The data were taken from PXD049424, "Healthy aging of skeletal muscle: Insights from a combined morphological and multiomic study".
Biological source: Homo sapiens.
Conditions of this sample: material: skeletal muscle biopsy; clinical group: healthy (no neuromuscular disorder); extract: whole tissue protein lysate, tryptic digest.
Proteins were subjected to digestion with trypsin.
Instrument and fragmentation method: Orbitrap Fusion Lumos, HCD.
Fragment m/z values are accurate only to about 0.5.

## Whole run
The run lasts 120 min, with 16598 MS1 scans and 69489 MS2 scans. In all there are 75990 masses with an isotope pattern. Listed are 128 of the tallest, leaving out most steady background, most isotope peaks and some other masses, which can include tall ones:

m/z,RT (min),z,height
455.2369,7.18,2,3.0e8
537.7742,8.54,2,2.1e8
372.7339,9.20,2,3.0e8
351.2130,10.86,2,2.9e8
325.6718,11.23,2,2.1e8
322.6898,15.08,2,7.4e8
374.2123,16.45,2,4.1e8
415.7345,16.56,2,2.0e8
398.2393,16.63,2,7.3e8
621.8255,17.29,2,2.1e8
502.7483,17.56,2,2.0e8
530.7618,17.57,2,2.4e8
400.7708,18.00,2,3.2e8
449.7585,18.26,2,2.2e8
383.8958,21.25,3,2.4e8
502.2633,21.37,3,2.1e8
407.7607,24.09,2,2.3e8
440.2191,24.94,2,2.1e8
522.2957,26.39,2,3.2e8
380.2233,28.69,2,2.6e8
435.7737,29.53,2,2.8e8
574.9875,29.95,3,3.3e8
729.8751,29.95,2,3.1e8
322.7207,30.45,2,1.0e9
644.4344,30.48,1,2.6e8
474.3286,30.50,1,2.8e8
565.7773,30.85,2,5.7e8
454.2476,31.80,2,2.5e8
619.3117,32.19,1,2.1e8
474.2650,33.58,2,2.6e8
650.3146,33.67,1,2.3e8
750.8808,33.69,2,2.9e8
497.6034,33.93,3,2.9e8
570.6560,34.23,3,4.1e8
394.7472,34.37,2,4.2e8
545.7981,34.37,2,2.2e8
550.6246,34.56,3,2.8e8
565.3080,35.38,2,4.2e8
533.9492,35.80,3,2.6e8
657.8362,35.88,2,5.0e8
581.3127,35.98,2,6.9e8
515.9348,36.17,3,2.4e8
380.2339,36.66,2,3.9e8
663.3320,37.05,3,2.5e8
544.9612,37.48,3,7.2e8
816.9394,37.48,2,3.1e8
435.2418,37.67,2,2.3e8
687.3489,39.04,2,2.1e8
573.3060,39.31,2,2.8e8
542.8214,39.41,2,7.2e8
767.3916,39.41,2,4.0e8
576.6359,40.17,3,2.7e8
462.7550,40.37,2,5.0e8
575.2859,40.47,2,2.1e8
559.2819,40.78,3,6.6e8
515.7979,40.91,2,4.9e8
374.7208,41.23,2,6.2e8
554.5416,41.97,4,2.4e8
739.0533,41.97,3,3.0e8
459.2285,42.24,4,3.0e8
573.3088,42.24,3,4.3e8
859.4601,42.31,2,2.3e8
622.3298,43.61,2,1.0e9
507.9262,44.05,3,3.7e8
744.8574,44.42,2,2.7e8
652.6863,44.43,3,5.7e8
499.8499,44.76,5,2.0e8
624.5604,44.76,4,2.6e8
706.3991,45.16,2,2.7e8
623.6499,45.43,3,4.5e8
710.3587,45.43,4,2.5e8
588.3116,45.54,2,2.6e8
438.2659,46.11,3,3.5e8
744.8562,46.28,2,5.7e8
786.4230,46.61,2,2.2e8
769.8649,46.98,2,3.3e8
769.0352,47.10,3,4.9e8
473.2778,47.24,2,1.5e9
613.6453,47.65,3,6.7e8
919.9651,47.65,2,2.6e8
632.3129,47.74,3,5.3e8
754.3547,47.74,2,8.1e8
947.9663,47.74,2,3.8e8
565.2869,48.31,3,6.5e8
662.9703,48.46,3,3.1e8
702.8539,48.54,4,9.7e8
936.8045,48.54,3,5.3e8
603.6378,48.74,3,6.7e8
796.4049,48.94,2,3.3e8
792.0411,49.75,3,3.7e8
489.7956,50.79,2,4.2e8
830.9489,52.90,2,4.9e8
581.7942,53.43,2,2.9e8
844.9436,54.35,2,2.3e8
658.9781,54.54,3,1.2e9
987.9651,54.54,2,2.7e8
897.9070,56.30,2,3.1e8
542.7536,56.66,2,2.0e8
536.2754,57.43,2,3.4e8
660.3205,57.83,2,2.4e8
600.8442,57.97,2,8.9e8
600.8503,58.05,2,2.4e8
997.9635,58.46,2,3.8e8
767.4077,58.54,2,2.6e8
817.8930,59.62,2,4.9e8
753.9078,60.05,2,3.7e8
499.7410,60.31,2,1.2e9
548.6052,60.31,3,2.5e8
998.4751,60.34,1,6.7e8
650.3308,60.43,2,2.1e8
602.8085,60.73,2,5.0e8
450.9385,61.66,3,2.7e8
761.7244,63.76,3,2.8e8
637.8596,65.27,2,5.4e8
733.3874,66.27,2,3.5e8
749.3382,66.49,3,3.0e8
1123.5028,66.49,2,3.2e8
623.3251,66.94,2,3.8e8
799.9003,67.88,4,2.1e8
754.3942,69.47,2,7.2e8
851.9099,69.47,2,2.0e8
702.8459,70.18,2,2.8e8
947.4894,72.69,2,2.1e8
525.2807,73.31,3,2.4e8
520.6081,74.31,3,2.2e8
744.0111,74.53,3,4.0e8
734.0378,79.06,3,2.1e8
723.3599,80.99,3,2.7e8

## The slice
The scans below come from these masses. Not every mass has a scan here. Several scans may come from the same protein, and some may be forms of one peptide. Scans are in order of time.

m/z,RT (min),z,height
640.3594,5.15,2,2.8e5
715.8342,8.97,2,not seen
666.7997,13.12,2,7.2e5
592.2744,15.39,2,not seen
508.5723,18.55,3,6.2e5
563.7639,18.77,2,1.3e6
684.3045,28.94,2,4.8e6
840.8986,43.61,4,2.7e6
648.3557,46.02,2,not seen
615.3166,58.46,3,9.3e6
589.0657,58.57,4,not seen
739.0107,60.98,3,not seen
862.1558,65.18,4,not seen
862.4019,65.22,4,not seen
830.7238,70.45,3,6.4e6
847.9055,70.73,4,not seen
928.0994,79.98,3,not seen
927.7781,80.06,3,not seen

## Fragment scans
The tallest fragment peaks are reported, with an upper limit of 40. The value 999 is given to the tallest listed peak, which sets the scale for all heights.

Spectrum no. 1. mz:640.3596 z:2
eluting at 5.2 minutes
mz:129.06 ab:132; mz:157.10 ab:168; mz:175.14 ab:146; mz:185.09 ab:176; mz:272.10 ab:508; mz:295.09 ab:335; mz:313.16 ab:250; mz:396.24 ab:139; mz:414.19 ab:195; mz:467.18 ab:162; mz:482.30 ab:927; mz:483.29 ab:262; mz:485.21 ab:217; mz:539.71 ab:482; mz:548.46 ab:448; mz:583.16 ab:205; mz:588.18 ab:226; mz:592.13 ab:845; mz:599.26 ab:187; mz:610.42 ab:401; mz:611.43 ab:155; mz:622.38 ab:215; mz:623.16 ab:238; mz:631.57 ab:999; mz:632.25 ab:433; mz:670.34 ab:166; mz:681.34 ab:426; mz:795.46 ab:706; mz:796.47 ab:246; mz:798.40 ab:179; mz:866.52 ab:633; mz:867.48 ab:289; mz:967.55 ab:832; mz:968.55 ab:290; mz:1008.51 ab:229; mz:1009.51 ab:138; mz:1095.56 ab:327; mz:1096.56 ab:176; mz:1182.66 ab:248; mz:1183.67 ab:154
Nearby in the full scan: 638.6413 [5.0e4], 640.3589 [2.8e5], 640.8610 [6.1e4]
Rank 1: PSQTANAKPIPR (99%)
Protein: Myotilin (MYOT, Q9UBF9)
Identified fragments:
ion	m/z
y1	175.14
y2	272.10
y4	482.30
y5	610.42
y6	681.34
y7	795.46
y8	866.52
y9	967.55
y10	1095.56
y10^2	548.46
y11	1182.66
y11^2	592.13
b2	185.09
b3	313.16
b4	414.19
b5	485.21
b6	599.26
b7	670.34
b8	798.40
b10	1008.51
b3-18	295.09
b4-18	396.24
b5-18	467.18
a2 or y1-18	157.10
prec-18^2	631.57
prec-17^2	632.25
y4 M+1	483.29
y5 M+1	611.43
y7 M+1	796.47
y8 M+1	867.48
y9 M+1	968.55
b10 M+1	1009.51
y10 M+1	1096.56
y11 M+1	1183.67

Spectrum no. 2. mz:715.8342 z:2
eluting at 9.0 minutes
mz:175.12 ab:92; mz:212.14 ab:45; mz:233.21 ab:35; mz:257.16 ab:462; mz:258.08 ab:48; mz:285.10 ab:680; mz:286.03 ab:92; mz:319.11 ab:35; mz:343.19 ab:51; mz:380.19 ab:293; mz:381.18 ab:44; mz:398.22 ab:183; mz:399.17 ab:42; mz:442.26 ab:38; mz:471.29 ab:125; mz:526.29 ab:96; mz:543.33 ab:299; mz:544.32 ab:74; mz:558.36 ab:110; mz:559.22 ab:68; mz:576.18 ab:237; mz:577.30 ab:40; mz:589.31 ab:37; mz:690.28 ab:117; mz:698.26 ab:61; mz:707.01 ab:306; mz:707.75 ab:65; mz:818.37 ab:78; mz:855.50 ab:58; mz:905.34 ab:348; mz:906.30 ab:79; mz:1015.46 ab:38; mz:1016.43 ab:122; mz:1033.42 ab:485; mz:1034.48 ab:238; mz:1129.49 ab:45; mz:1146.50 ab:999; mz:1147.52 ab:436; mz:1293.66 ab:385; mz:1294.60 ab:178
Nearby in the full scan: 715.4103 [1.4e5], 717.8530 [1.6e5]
Rank 1: HFIQSQNPC[Carbamidomethyl]GSR (99%)
Protein: Myotilin (MYOT, Q9UBF9)
Identified fragments:
ion	m/z
y1	175.12
y3	319.11
y5	576.18
y6	690.28
y7	818.37
y8	905.34
y9	1033.42
y10	1146.50
y11	1293.66
b2	285.10
b3	398.22
b4	526.29
b7	855.50
y5-18	558.36
y9-18	1015.46
y9-17	1016.43
y10-17	1129.49
b3-18	380.19
a2	257.16
prec-18^2	707.01
b3 M+1	399.17
y5 M+1	577.30
y8 M+1	906.30
y9 M+1	1034.48
y10 M+1	1147.52
y11 M+1	1294.60

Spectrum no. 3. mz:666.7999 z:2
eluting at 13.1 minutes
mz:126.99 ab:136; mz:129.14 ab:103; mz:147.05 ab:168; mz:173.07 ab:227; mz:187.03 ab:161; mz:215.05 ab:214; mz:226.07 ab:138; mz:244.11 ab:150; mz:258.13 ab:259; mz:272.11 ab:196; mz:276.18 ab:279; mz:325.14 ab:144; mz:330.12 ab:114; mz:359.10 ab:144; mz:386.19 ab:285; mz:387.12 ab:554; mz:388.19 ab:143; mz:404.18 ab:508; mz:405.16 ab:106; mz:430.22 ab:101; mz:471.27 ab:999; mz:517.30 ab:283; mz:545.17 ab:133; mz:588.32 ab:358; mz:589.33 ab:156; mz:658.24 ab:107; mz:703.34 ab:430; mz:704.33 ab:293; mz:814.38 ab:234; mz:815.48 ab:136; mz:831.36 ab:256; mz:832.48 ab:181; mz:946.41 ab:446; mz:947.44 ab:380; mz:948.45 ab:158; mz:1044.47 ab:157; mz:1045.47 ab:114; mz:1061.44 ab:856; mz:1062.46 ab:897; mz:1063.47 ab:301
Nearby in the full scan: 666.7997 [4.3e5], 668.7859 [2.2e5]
Rank 1: GDVNDQ[Deamidated]DAIQEK (55%) or GDVN[Deamidated]DQDAIQEK (30%) or other (15%)
Protein: Myotilin (MYOT, Q9UBF9)
Identified fragments (first sequence):
ion	m/z
y1	147.05
y2	276.18
y3	404.18
y4	517.30
y5	588.32
y6	703.34
y8	947.44
y9	1061.44
b2	173.07
b3	272.11
b4	386.19
y1-18	129.14
y2-18	258.13
y7-18	814.38
y9-17	1044.47
a3	244.11
y3 M+1	405.16
y5 M+1	589.33
y7-18 M+1	815.48
y8 M+1	948.45
y9-17 M+1	1045.47

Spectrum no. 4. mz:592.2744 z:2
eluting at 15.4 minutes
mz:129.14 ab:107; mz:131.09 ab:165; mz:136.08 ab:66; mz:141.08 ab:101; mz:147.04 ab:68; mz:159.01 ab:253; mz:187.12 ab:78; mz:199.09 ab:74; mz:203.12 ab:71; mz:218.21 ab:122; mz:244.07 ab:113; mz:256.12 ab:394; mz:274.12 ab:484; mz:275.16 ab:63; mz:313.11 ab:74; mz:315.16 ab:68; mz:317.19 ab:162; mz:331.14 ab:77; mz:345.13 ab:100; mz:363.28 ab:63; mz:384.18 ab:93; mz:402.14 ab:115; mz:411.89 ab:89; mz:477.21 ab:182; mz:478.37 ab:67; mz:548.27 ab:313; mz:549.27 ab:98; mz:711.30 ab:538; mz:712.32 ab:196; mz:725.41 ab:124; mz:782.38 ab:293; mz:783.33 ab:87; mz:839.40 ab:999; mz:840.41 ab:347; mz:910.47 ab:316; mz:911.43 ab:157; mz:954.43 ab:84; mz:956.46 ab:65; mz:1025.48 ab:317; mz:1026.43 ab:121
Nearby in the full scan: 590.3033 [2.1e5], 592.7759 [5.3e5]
Rank 1: ASDAGAYAC[Carbamidomethyl]VAK (99%)
Protein: Myotilin (MYOT, Q9UBF9)
Identified fragments:
ion	m/z
y1	147.04
y2	218.21
y3	317.19
y4	477.21
y5	548.27
y6	711.30
y7	782.38
y8	839.40
y9	910.47
y10	1025.48
b2	159.01
b3	274.12
b4	345.13
b5	402.14
y1-18	129.14
b2-18	141.08
b3-18	256.12
b5-18	384.18
a2	131.09
imm. Y	136.08
y4 M+1	478.37
y5 M+1	549.27
y6 M+1	712.32
y7 M+1	783.33
y8 M+1	840.41
y9 M+1	911.43
y10 M+1	1026.43

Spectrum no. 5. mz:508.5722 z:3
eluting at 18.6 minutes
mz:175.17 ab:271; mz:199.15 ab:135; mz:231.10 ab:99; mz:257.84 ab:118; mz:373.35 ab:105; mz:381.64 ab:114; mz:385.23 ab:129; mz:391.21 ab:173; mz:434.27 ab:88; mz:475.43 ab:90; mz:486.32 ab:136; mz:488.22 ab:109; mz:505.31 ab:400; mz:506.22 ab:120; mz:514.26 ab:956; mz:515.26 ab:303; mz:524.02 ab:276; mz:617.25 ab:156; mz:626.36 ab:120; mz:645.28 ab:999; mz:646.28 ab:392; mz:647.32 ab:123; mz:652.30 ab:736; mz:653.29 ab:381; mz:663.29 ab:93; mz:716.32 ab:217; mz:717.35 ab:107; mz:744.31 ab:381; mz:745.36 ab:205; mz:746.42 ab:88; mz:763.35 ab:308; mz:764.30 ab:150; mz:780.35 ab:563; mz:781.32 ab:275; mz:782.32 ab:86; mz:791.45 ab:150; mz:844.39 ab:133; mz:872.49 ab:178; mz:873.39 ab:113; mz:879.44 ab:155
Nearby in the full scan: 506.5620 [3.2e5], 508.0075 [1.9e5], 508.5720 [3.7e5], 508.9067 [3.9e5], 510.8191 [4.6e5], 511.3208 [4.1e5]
Rank 1: RNNEMVQFNTDR (99%)
Protein: Myotilin (MYOT, Q9UBF9)
Identified fragments:
ion	m/z
y1	175.17
y3	391.21
y4	505.31
y5	652.30
y6	780.35
y7	879.44
b3	385.23
b4	514.26
b4^2	257.84
b5	645.28
b6	744.31
b7	872.49
y4-17	488.22
a5	617.25
y4 M+1	506.22
b4 M+1	515.26
b5 M+1	646.28
y5 M+1	653.29
b6 M+1	745.36
y6 M+1	781.32
b7 M+1	873.39

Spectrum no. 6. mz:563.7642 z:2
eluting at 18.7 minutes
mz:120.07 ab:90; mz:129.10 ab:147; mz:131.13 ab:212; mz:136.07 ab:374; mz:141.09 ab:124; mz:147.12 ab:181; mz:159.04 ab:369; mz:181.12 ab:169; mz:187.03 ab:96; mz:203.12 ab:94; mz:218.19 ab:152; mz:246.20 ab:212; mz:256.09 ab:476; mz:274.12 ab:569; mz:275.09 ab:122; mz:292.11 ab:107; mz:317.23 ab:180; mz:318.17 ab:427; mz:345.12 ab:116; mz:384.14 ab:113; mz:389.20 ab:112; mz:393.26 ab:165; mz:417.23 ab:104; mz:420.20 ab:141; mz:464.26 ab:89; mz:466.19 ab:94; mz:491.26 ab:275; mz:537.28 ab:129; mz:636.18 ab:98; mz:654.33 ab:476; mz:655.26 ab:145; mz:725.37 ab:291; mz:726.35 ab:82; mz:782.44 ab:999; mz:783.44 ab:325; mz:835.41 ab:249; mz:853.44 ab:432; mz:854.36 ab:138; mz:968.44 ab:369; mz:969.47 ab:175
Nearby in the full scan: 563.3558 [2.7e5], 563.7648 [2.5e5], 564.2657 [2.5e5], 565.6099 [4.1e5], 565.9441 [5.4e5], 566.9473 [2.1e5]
Compared with scan 4, the neutral mass is about 57.02 Da lighter. The peaks in common include scan 4's b2, b3, b4, y1, y2 and y3. Moved by the same mass: scan 4's y4 to 420.20, y5 to 491.26, y6 to 654.33, y7 to 725.37, y8 to 782.44.
Rank 1: ASDAGAYACVAK (99%)
Protein: Myotilin (MYOT, Q9UBF9)
Identified fragments:
ion	m/z
y1	147.12
y2	218.19
y3	317.23
y4	420.20
y5	491.26
y6	654.33
y7	725.37
y8	782.44
y9	853.44
y10	968.44
b2	159.04
b3	274.12
b4	345.12
b7	636.18
y1-18	129.10
y9-18	835.41
b2-18	141.09
b3-18	256.09
b5-18	384.14
a2	131.13
a3	246.20
imm. Y	136.07
y6 M+1	655.26
y7 M+1	726.35
y8 M+1	783.44
y9 M+1	854.36
y10 M+1	969.47

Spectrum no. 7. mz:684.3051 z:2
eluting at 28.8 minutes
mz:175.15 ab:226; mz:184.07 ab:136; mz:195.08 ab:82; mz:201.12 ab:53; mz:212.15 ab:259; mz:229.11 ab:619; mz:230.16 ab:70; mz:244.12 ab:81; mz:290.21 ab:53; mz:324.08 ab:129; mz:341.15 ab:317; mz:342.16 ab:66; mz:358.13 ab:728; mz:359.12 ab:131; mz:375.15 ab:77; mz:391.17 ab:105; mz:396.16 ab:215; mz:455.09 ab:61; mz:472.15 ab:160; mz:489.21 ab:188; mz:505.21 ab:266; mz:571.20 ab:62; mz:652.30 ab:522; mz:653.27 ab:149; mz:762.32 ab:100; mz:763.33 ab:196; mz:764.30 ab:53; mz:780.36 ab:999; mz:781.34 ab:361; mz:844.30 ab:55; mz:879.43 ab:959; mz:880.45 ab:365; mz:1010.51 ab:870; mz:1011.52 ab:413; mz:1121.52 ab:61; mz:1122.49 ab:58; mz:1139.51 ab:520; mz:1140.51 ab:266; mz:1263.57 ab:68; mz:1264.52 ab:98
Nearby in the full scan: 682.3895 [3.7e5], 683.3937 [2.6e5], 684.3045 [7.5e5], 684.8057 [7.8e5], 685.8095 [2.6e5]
Against scan 5, the neutral mass is about 156.10 Da lighter. Recurring here: scan 5's y1, y3, y4, y5, y6 and y7. Moved by the same mass: that scan's b3 to 229.11 (b2 here), b4 to 358.13 (b3 here), b5 to 489.21 (b4 here).
Rank 1: NNEMVQFNTDR (99%)
Protein: Myotilin (MYOT, Q9UBF9)
Identified fragments:
ion	m/z
y1	175.15
y2	290.21
y3	391.17
y4	505.21
y5	652.30
y6	780.36
y7	879.43
y8	1010.51
y9	1139.51
b2	229.11
b3	358.13
b4	489.21
y6-18	762.32
y6-17	763.33
y9-18	1121.52
b2-17	212.15
b3-17	341.15
b4-17	472.15
b5-17	571.20
a2	201.12
b3 M+1	359.12
y5 M+1	653.27
y6-17 M+1	764.30
y6 M+1	781.34
y7 M+1	880.45
y8 M+1	1011.52
y9 M+1	1140.51

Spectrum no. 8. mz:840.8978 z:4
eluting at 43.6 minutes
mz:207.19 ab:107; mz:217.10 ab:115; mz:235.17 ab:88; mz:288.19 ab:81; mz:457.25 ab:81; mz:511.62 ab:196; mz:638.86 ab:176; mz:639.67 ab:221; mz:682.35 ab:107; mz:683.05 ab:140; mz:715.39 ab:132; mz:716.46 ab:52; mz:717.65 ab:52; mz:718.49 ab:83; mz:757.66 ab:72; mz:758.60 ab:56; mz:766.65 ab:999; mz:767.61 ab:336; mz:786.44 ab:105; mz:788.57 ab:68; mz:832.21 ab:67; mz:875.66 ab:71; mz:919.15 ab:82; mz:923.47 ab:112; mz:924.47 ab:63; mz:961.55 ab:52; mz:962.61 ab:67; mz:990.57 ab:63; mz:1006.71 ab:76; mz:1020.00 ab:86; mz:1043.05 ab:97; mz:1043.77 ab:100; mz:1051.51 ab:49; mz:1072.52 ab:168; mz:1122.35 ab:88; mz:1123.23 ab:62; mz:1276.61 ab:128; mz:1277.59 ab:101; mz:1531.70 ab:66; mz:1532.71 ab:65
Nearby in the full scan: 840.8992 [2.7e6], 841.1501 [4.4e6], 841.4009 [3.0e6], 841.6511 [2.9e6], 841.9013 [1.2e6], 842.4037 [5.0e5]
Rank 1: FSASSTLSSHITMSSSAFPASPKQHAGSNPGQR (90%)
Protein: Myotilin (MYOT, Q9UBF9)
Identified fragments:
ion	m/z
y4	457.25
y7	715.39
y8	786.44
y9	923.47
y10	1051.51
y12	1276.61
y12^2	638.86
y13^2	682.35
y15	1531.70
y15^2	766.65
y17^2	875.66
y18^2	919.15
y19^2	962.61
y22^2	1122.35
y28^3	961.55
b2	235.17
b2-18	217.10
b3-18	288.19
a2	207.19
b21^2 or y31^3	1043.05
y7 M+1	716.46
y9 M+1	924.47
y12 M+1	1277.59
y15 M+1	1532.71

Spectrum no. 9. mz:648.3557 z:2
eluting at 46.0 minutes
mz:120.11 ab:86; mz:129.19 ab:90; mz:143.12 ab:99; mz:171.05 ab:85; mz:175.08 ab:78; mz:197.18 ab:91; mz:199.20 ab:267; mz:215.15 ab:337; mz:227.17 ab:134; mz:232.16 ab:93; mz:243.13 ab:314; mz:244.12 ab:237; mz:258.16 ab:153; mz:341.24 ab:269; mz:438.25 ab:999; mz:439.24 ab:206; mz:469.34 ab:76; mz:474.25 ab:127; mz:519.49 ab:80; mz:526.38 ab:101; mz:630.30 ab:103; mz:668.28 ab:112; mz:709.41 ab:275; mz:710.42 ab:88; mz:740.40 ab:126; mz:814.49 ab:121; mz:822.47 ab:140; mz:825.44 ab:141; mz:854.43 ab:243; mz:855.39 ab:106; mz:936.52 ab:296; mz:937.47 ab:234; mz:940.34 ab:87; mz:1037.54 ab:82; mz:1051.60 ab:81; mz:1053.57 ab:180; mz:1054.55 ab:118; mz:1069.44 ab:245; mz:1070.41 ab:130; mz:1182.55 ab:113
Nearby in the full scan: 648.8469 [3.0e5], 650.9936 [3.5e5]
Rank 1: LECQISAIPPPK (99%)
Protein: Myotilin (MYOT, Q9UBF9)
Identified fragments:
ion	m/z
y2	244.12
y3	341.24
y4	438.25
y7	709.41
y8	822.47
y10	1053.57
y11	1182.55
b2	243.13
b4	474.25
y2-17	227.17
a2	215.15
y4 M+1	439.24
y7 M+1	710.42
y10 M+1	1054.55

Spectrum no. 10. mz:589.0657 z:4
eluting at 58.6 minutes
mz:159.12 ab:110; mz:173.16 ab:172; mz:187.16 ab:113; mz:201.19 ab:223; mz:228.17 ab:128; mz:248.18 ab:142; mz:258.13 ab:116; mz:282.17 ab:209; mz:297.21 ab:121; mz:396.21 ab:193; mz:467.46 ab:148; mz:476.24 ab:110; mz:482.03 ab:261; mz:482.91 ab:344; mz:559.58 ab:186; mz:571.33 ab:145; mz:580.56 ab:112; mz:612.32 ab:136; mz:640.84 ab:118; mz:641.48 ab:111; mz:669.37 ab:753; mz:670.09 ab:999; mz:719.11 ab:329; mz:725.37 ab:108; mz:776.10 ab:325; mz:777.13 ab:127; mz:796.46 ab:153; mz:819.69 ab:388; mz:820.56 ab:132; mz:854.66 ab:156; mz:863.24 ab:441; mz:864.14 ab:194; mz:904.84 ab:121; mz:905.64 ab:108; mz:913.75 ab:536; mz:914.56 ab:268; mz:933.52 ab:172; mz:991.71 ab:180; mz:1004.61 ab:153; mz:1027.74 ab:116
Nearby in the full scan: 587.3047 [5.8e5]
Rank 1: ISVAGVTSSN[Deamidated]VGYLAHAIHQVTK (80%) or ISVAGVTSSNVGYLAHAIHQVTK at M+1 (5%) or other (15%)
Protein: Aspartate aminotransferase, mitochondrial (GOT2, P00505)
Identified fragments (first sequence):
ion	m/z
y2	248.18
y5	612.32
y6	725.37
y7	796.46
y8	933.52
y8^2	467.46
y9	1004.61
y10^2	559.58
y11^2	640.84
y12^2	669.37
y13^2	719.11
y14^2	776.10
y15^2	819.69
y17^2	913.75
y20^2	1027.74
b2	201.19
y16-18^2	854.66
b3-18	282.17
a2	173.16

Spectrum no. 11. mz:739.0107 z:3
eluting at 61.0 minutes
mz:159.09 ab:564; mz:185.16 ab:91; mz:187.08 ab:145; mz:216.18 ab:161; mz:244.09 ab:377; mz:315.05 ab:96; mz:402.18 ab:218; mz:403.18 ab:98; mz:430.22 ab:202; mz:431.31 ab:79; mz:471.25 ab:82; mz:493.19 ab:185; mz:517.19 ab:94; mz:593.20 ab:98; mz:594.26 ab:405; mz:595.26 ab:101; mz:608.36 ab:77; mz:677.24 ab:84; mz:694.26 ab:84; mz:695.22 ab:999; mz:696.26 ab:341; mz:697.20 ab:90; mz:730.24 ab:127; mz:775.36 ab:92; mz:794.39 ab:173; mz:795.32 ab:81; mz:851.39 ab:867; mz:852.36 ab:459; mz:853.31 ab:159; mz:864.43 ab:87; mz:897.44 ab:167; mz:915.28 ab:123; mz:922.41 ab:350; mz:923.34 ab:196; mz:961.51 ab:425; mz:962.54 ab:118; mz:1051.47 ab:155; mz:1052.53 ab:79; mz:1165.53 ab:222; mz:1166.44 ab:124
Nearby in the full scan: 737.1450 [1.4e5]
Rank 1: DAGWYTVSAVNEAGVTTCNTR (99%)
Protein: Myotilin (MYOT, Q9UBF9)
Identified fragments:
ion	m/z
y4	493.19
y5	594.26
y6	695.22
y7	794.39
y8	851.39
y9	922.41
y10	1051.47
y11	1165.53
b2	187.08
b3	244.09
b4	430.22
b5	593.20
b6	694.26
b7-18	775.36
b19-18^2	961.51
a3	216.18
a4	402.18
y6-18 or b6-17	677.24
imm. W	159.09
b4 M+1	431.31
y5 M+1	595.26
y6 M+1	696.26
y7 M+1	795.32
y8 M+1	852.36
y9 M+1	923.34
y10 M+1	1052.53
y11 M+1	1166.44

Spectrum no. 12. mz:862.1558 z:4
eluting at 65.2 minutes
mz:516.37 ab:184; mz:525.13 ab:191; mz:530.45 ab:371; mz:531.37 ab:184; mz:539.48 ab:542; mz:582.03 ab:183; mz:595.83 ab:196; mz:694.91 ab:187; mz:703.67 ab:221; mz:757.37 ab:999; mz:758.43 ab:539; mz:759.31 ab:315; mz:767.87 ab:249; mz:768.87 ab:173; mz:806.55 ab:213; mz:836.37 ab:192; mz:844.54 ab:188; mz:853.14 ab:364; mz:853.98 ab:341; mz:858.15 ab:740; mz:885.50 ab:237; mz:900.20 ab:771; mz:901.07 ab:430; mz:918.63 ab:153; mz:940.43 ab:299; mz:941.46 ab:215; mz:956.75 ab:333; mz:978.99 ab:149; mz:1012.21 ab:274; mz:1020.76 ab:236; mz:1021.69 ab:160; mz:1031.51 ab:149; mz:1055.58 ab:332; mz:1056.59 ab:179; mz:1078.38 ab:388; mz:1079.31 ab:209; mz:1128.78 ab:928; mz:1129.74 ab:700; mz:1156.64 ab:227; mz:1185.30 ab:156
Rank 1: EGSTHNWQHITDQIGMFC[Carbamidomethyl]FTGLKPEQVER (99%)
Protein: Aspartate aminotransferase, mitochondrial (GOT2, P00505)
Identified fragments:
ion	m/z
y6	757.37
y7	885.50
y9	1055.58
y10	1156.64
y15^2	900.20
y16^2	956.75
y17^2	1020.76
y18^2	1078.38
y19^2	1128.78
y20^2	1185.30
y21^3	836.37
y24^3	978.99
b8	940.43
b9^2	539.48
b10^2	595.83
b13^2	767.87
b15^2	853.14
b16^2	918.63
y6 M+1	758.43
b8 M+1	941.46
y9 M+1	1056.59

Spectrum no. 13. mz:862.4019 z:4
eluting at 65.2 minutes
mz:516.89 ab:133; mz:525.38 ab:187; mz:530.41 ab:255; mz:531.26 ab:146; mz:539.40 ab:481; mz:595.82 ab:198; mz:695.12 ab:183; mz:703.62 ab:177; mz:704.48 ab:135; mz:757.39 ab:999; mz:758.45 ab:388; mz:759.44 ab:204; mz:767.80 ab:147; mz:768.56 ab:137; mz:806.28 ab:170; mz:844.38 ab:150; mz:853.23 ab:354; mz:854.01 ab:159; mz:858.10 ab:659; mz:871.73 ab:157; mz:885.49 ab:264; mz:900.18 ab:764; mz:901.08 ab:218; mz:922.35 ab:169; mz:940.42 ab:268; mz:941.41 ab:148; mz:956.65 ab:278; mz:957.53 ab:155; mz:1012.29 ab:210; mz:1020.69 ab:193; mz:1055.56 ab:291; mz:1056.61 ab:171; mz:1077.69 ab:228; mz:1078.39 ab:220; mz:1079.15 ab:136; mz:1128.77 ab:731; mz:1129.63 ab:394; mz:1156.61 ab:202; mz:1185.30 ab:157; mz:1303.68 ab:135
Rank 1: EGSTHNWQHITDQ[Deamidated]IGMFC[Carbamidomethyl]FTGLKPEQVER (40%) or EGSTHNWQHITDQIGMFC[Carbamidomethyl]FTGLKPEQVER at M+1 (20%) or EGSTHN[Deamidated]WQHITDQIGMFC[Carbamidomethyl]FTGLKPEQVER (15%) or EGSTHNWQ[Deamidated]HITDQIGMFC[Carbamidomethyl]FTGLKPEQVER (10%) or other (15%)
Protein: Aspartate aminotransferase, mitochondrial (GOT2, P00505)
Identified fragments (first sequence):
ion	m/z
y4	531.26
y6	757.39
y7	885.49
y9	1055.56
y10	1156.61
y11	1303.68
y14^2	871.73
y15^2	900.18
y16^2	956.65
y18^2	1078.39
y19^2	1128.77
b8	940.42
b9^2	539.40
b10^2	595.82
b15^2	853.23
b8-18	922.35
b15-18^2	844.38
prec-18^4	858.10
y6 M+1	758.45
b8 M+1	941.41
y9 M+1	1056.61

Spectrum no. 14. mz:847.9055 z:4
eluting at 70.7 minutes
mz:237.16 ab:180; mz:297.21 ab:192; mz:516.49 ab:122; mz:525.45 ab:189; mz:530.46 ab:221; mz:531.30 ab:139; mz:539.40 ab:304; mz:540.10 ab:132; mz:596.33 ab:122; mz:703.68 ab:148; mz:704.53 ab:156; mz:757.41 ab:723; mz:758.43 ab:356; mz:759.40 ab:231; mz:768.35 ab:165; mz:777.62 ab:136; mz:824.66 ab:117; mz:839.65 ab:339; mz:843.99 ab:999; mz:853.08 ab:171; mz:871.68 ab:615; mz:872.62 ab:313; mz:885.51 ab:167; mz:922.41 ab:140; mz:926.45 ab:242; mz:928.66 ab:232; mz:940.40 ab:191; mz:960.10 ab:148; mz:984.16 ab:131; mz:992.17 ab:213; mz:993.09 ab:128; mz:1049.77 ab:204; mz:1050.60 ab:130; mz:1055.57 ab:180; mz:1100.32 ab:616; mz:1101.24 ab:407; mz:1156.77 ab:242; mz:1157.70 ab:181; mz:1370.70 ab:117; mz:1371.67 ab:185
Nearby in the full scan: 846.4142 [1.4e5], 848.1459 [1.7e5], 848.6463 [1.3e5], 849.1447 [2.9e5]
Compared with scan 12, this peptide measures about 57.00 Da lighter. The peaks in common include that scan's b8, b9^2, b15^2, y6, y7 and y9. Moved by the same mass, divided by the ion's charge: that scan's y15^2 to 871.68, y18^2 to 1049.77, y19^2 to 1100.32, y24^3 to 960.10.
Rank 1: EGSTHNWQHITDQIGMFCFTGLKPEQVER (99%)
Protein: Aspartate aminotransferase, mitochondrial (GOT2, P00505)
Identified fragments:
ion	m/z
y4	531.30
y6	757.41
y7	885.51
y9	1055.57
y13^2	777.62
y15^2	871.68
y18^2	1049.77
y19^2	1100.32
y24^3	960.10
b8	940.40
b9^2	539.40
b14^2	824.66
b15^2	853.08
b8-18	922.41
b12^2 or y12^2	703.68
y17^2 or b17^2	992.17
y20^2 or y10	1156.77
y6 M+1	758.43

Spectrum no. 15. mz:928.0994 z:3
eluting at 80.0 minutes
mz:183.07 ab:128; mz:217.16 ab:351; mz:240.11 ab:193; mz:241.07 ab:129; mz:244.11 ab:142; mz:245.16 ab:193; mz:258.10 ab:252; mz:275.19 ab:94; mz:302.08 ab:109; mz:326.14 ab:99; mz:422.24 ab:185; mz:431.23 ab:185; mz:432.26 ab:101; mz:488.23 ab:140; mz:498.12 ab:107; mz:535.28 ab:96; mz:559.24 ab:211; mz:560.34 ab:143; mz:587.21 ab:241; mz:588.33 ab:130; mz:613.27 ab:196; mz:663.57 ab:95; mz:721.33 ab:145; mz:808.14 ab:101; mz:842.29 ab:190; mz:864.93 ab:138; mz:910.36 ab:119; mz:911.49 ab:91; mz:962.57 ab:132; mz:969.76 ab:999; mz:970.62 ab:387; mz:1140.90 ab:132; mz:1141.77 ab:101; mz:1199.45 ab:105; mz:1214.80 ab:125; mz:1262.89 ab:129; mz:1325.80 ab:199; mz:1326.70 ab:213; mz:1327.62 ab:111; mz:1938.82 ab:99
Rank 1: EQPFGEGVPLDGDDPEHIQ[Deamidated]WIFQK (50%) or other (50%)
Protein: NEDD8-activating enzyme E1 catalytic subunit (UBA3, Q8TBC4), if the peptide is right
Identified fragments:
ion	m/z
y2	275.19
y3	422.24
y4	535.28
y5	721.33
y10	1326.70
y14^2	864.93
y16	1938.82
y16^2	969.76
y20^2	1140.90
y21^2	1214.80
y22^2	1262.89
b2	258.10
b5	559.24
b17^2	910.36
b2-18	240.11
y10 M+1	1327.62

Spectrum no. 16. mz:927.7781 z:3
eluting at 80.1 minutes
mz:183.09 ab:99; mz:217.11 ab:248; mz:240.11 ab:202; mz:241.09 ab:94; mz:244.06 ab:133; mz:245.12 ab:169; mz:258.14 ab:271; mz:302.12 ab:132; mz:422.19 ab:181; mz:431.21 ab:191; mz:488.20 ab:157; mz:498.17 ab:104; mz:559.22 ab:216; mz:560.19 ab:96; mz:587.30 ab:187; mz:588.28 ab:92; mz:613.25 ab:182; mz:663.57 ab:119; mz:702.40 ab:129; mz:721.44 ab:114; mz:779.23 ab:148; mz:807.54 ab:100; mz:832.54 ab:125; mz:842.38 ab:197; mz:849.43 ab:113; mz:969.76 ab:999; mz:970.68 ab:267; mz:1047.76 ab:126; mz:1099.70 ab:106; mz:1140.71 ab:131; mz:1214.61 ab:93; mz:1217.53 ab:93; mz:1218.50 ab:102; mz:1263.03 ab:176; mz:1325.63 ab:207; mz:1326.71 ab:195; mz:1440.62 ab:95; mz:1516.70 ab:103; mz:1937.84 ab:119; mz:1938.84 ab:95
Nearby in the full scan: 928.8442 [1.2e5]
Rank 1: EQPFGEGVPLDGDDPEHIQWIFQK (99%)
Protein: NEDD8-activating enzyme E1 catalytic subunit (UBA3, Q8TBC4)
Identified fragments:
ion	m/z
y3	422.19
y5	721.44
y6	849.43
y8	1099.70
y10	1325.63
y10^2	663.57
y11	1440.62
y16	1937.84
y16^2	969.76
y18^2	1047.76
y20^2	1140.71
y22^2	1263.03
b5	559.22
b2-18	240.11
b2 or y2-17	258.14
b5 M+1	560.19
y16 M+1	1938.84

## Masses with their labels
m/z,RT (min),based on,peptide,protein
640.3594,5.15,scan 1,PSQTANAKPIPR,MYOT
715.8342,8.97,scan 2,HFIQSQNPC[Carbamidomethyl]GSR,MYOT
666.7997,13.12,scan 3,GDVNDQ[Deamidated]DAIQEK (site uncertain),MYOT
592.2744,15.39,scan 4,ASDAGAYAC[Carbamidomethyl]VAK,MYOT
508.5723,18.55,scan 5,RNNEMVQFNTDR,MYOT
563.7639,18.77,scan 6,ASDAGAYACVAK,MYOT
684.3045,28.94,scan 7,NNEMVQFNTDR,MYOT
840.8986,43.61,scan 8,FSASSTLSSHITMSSSAFPASPKQHAGSNPGQR,MYOT
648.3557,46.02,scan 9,LECQISAIPPPK,MYOT
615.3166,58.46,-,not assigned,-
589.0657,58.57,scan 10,ISVAGVTSSN[Deamidated]VGYLAHAIHQVTK (uncertain),GOT2
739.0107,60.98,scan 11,DAGWYTVSAVNEAGVTTCNTR,MYOT
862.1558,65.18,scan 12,EGSTHNWQHITDQIGMFC[Carbamidomethyl]FTGLKPEQVER,GOT2
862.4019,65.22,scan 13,EGSTHNWQHITDQ[Deamidated]IGMFC[Carbamidomethyl]FTGLKPEQVER (modification uncertain),GOT2
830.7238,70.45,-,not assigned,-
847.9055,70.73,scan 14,EGSTHNWQHITDQIGMFCFTGLKPEQVER,GOT2
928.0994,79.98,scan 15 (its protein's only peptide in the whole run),EQPFGEGVPLDGDDPEHIQ[Deamidated]WIFQK (uncertain),"UBA3, if the peptide is right (rests on one peptide)"
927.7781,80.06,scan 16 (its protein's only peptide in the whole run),EQPFGEGVPLDGDDPEHIQWIFQK,UBA3 (rests on one peptide)

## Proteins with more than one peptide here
- Scans 1, 2, 3, 4, 5, 6, 7, 8, 9 and 11: 9 peptides of Myotilin (MYOT, Q9UBF9). These scans cover residues 9-20, 52-84, 133-144, 235-246, 315-326, 368-379, 384-395 and 417-437 of its 498 residues.
- Scans 10, 12, 13 and 14: 2 peptides of Aspartate aminotransferase, mitochondrial (GOT2, P00505). These scans cover residues 365-393 and 408-430 of its 430 residues.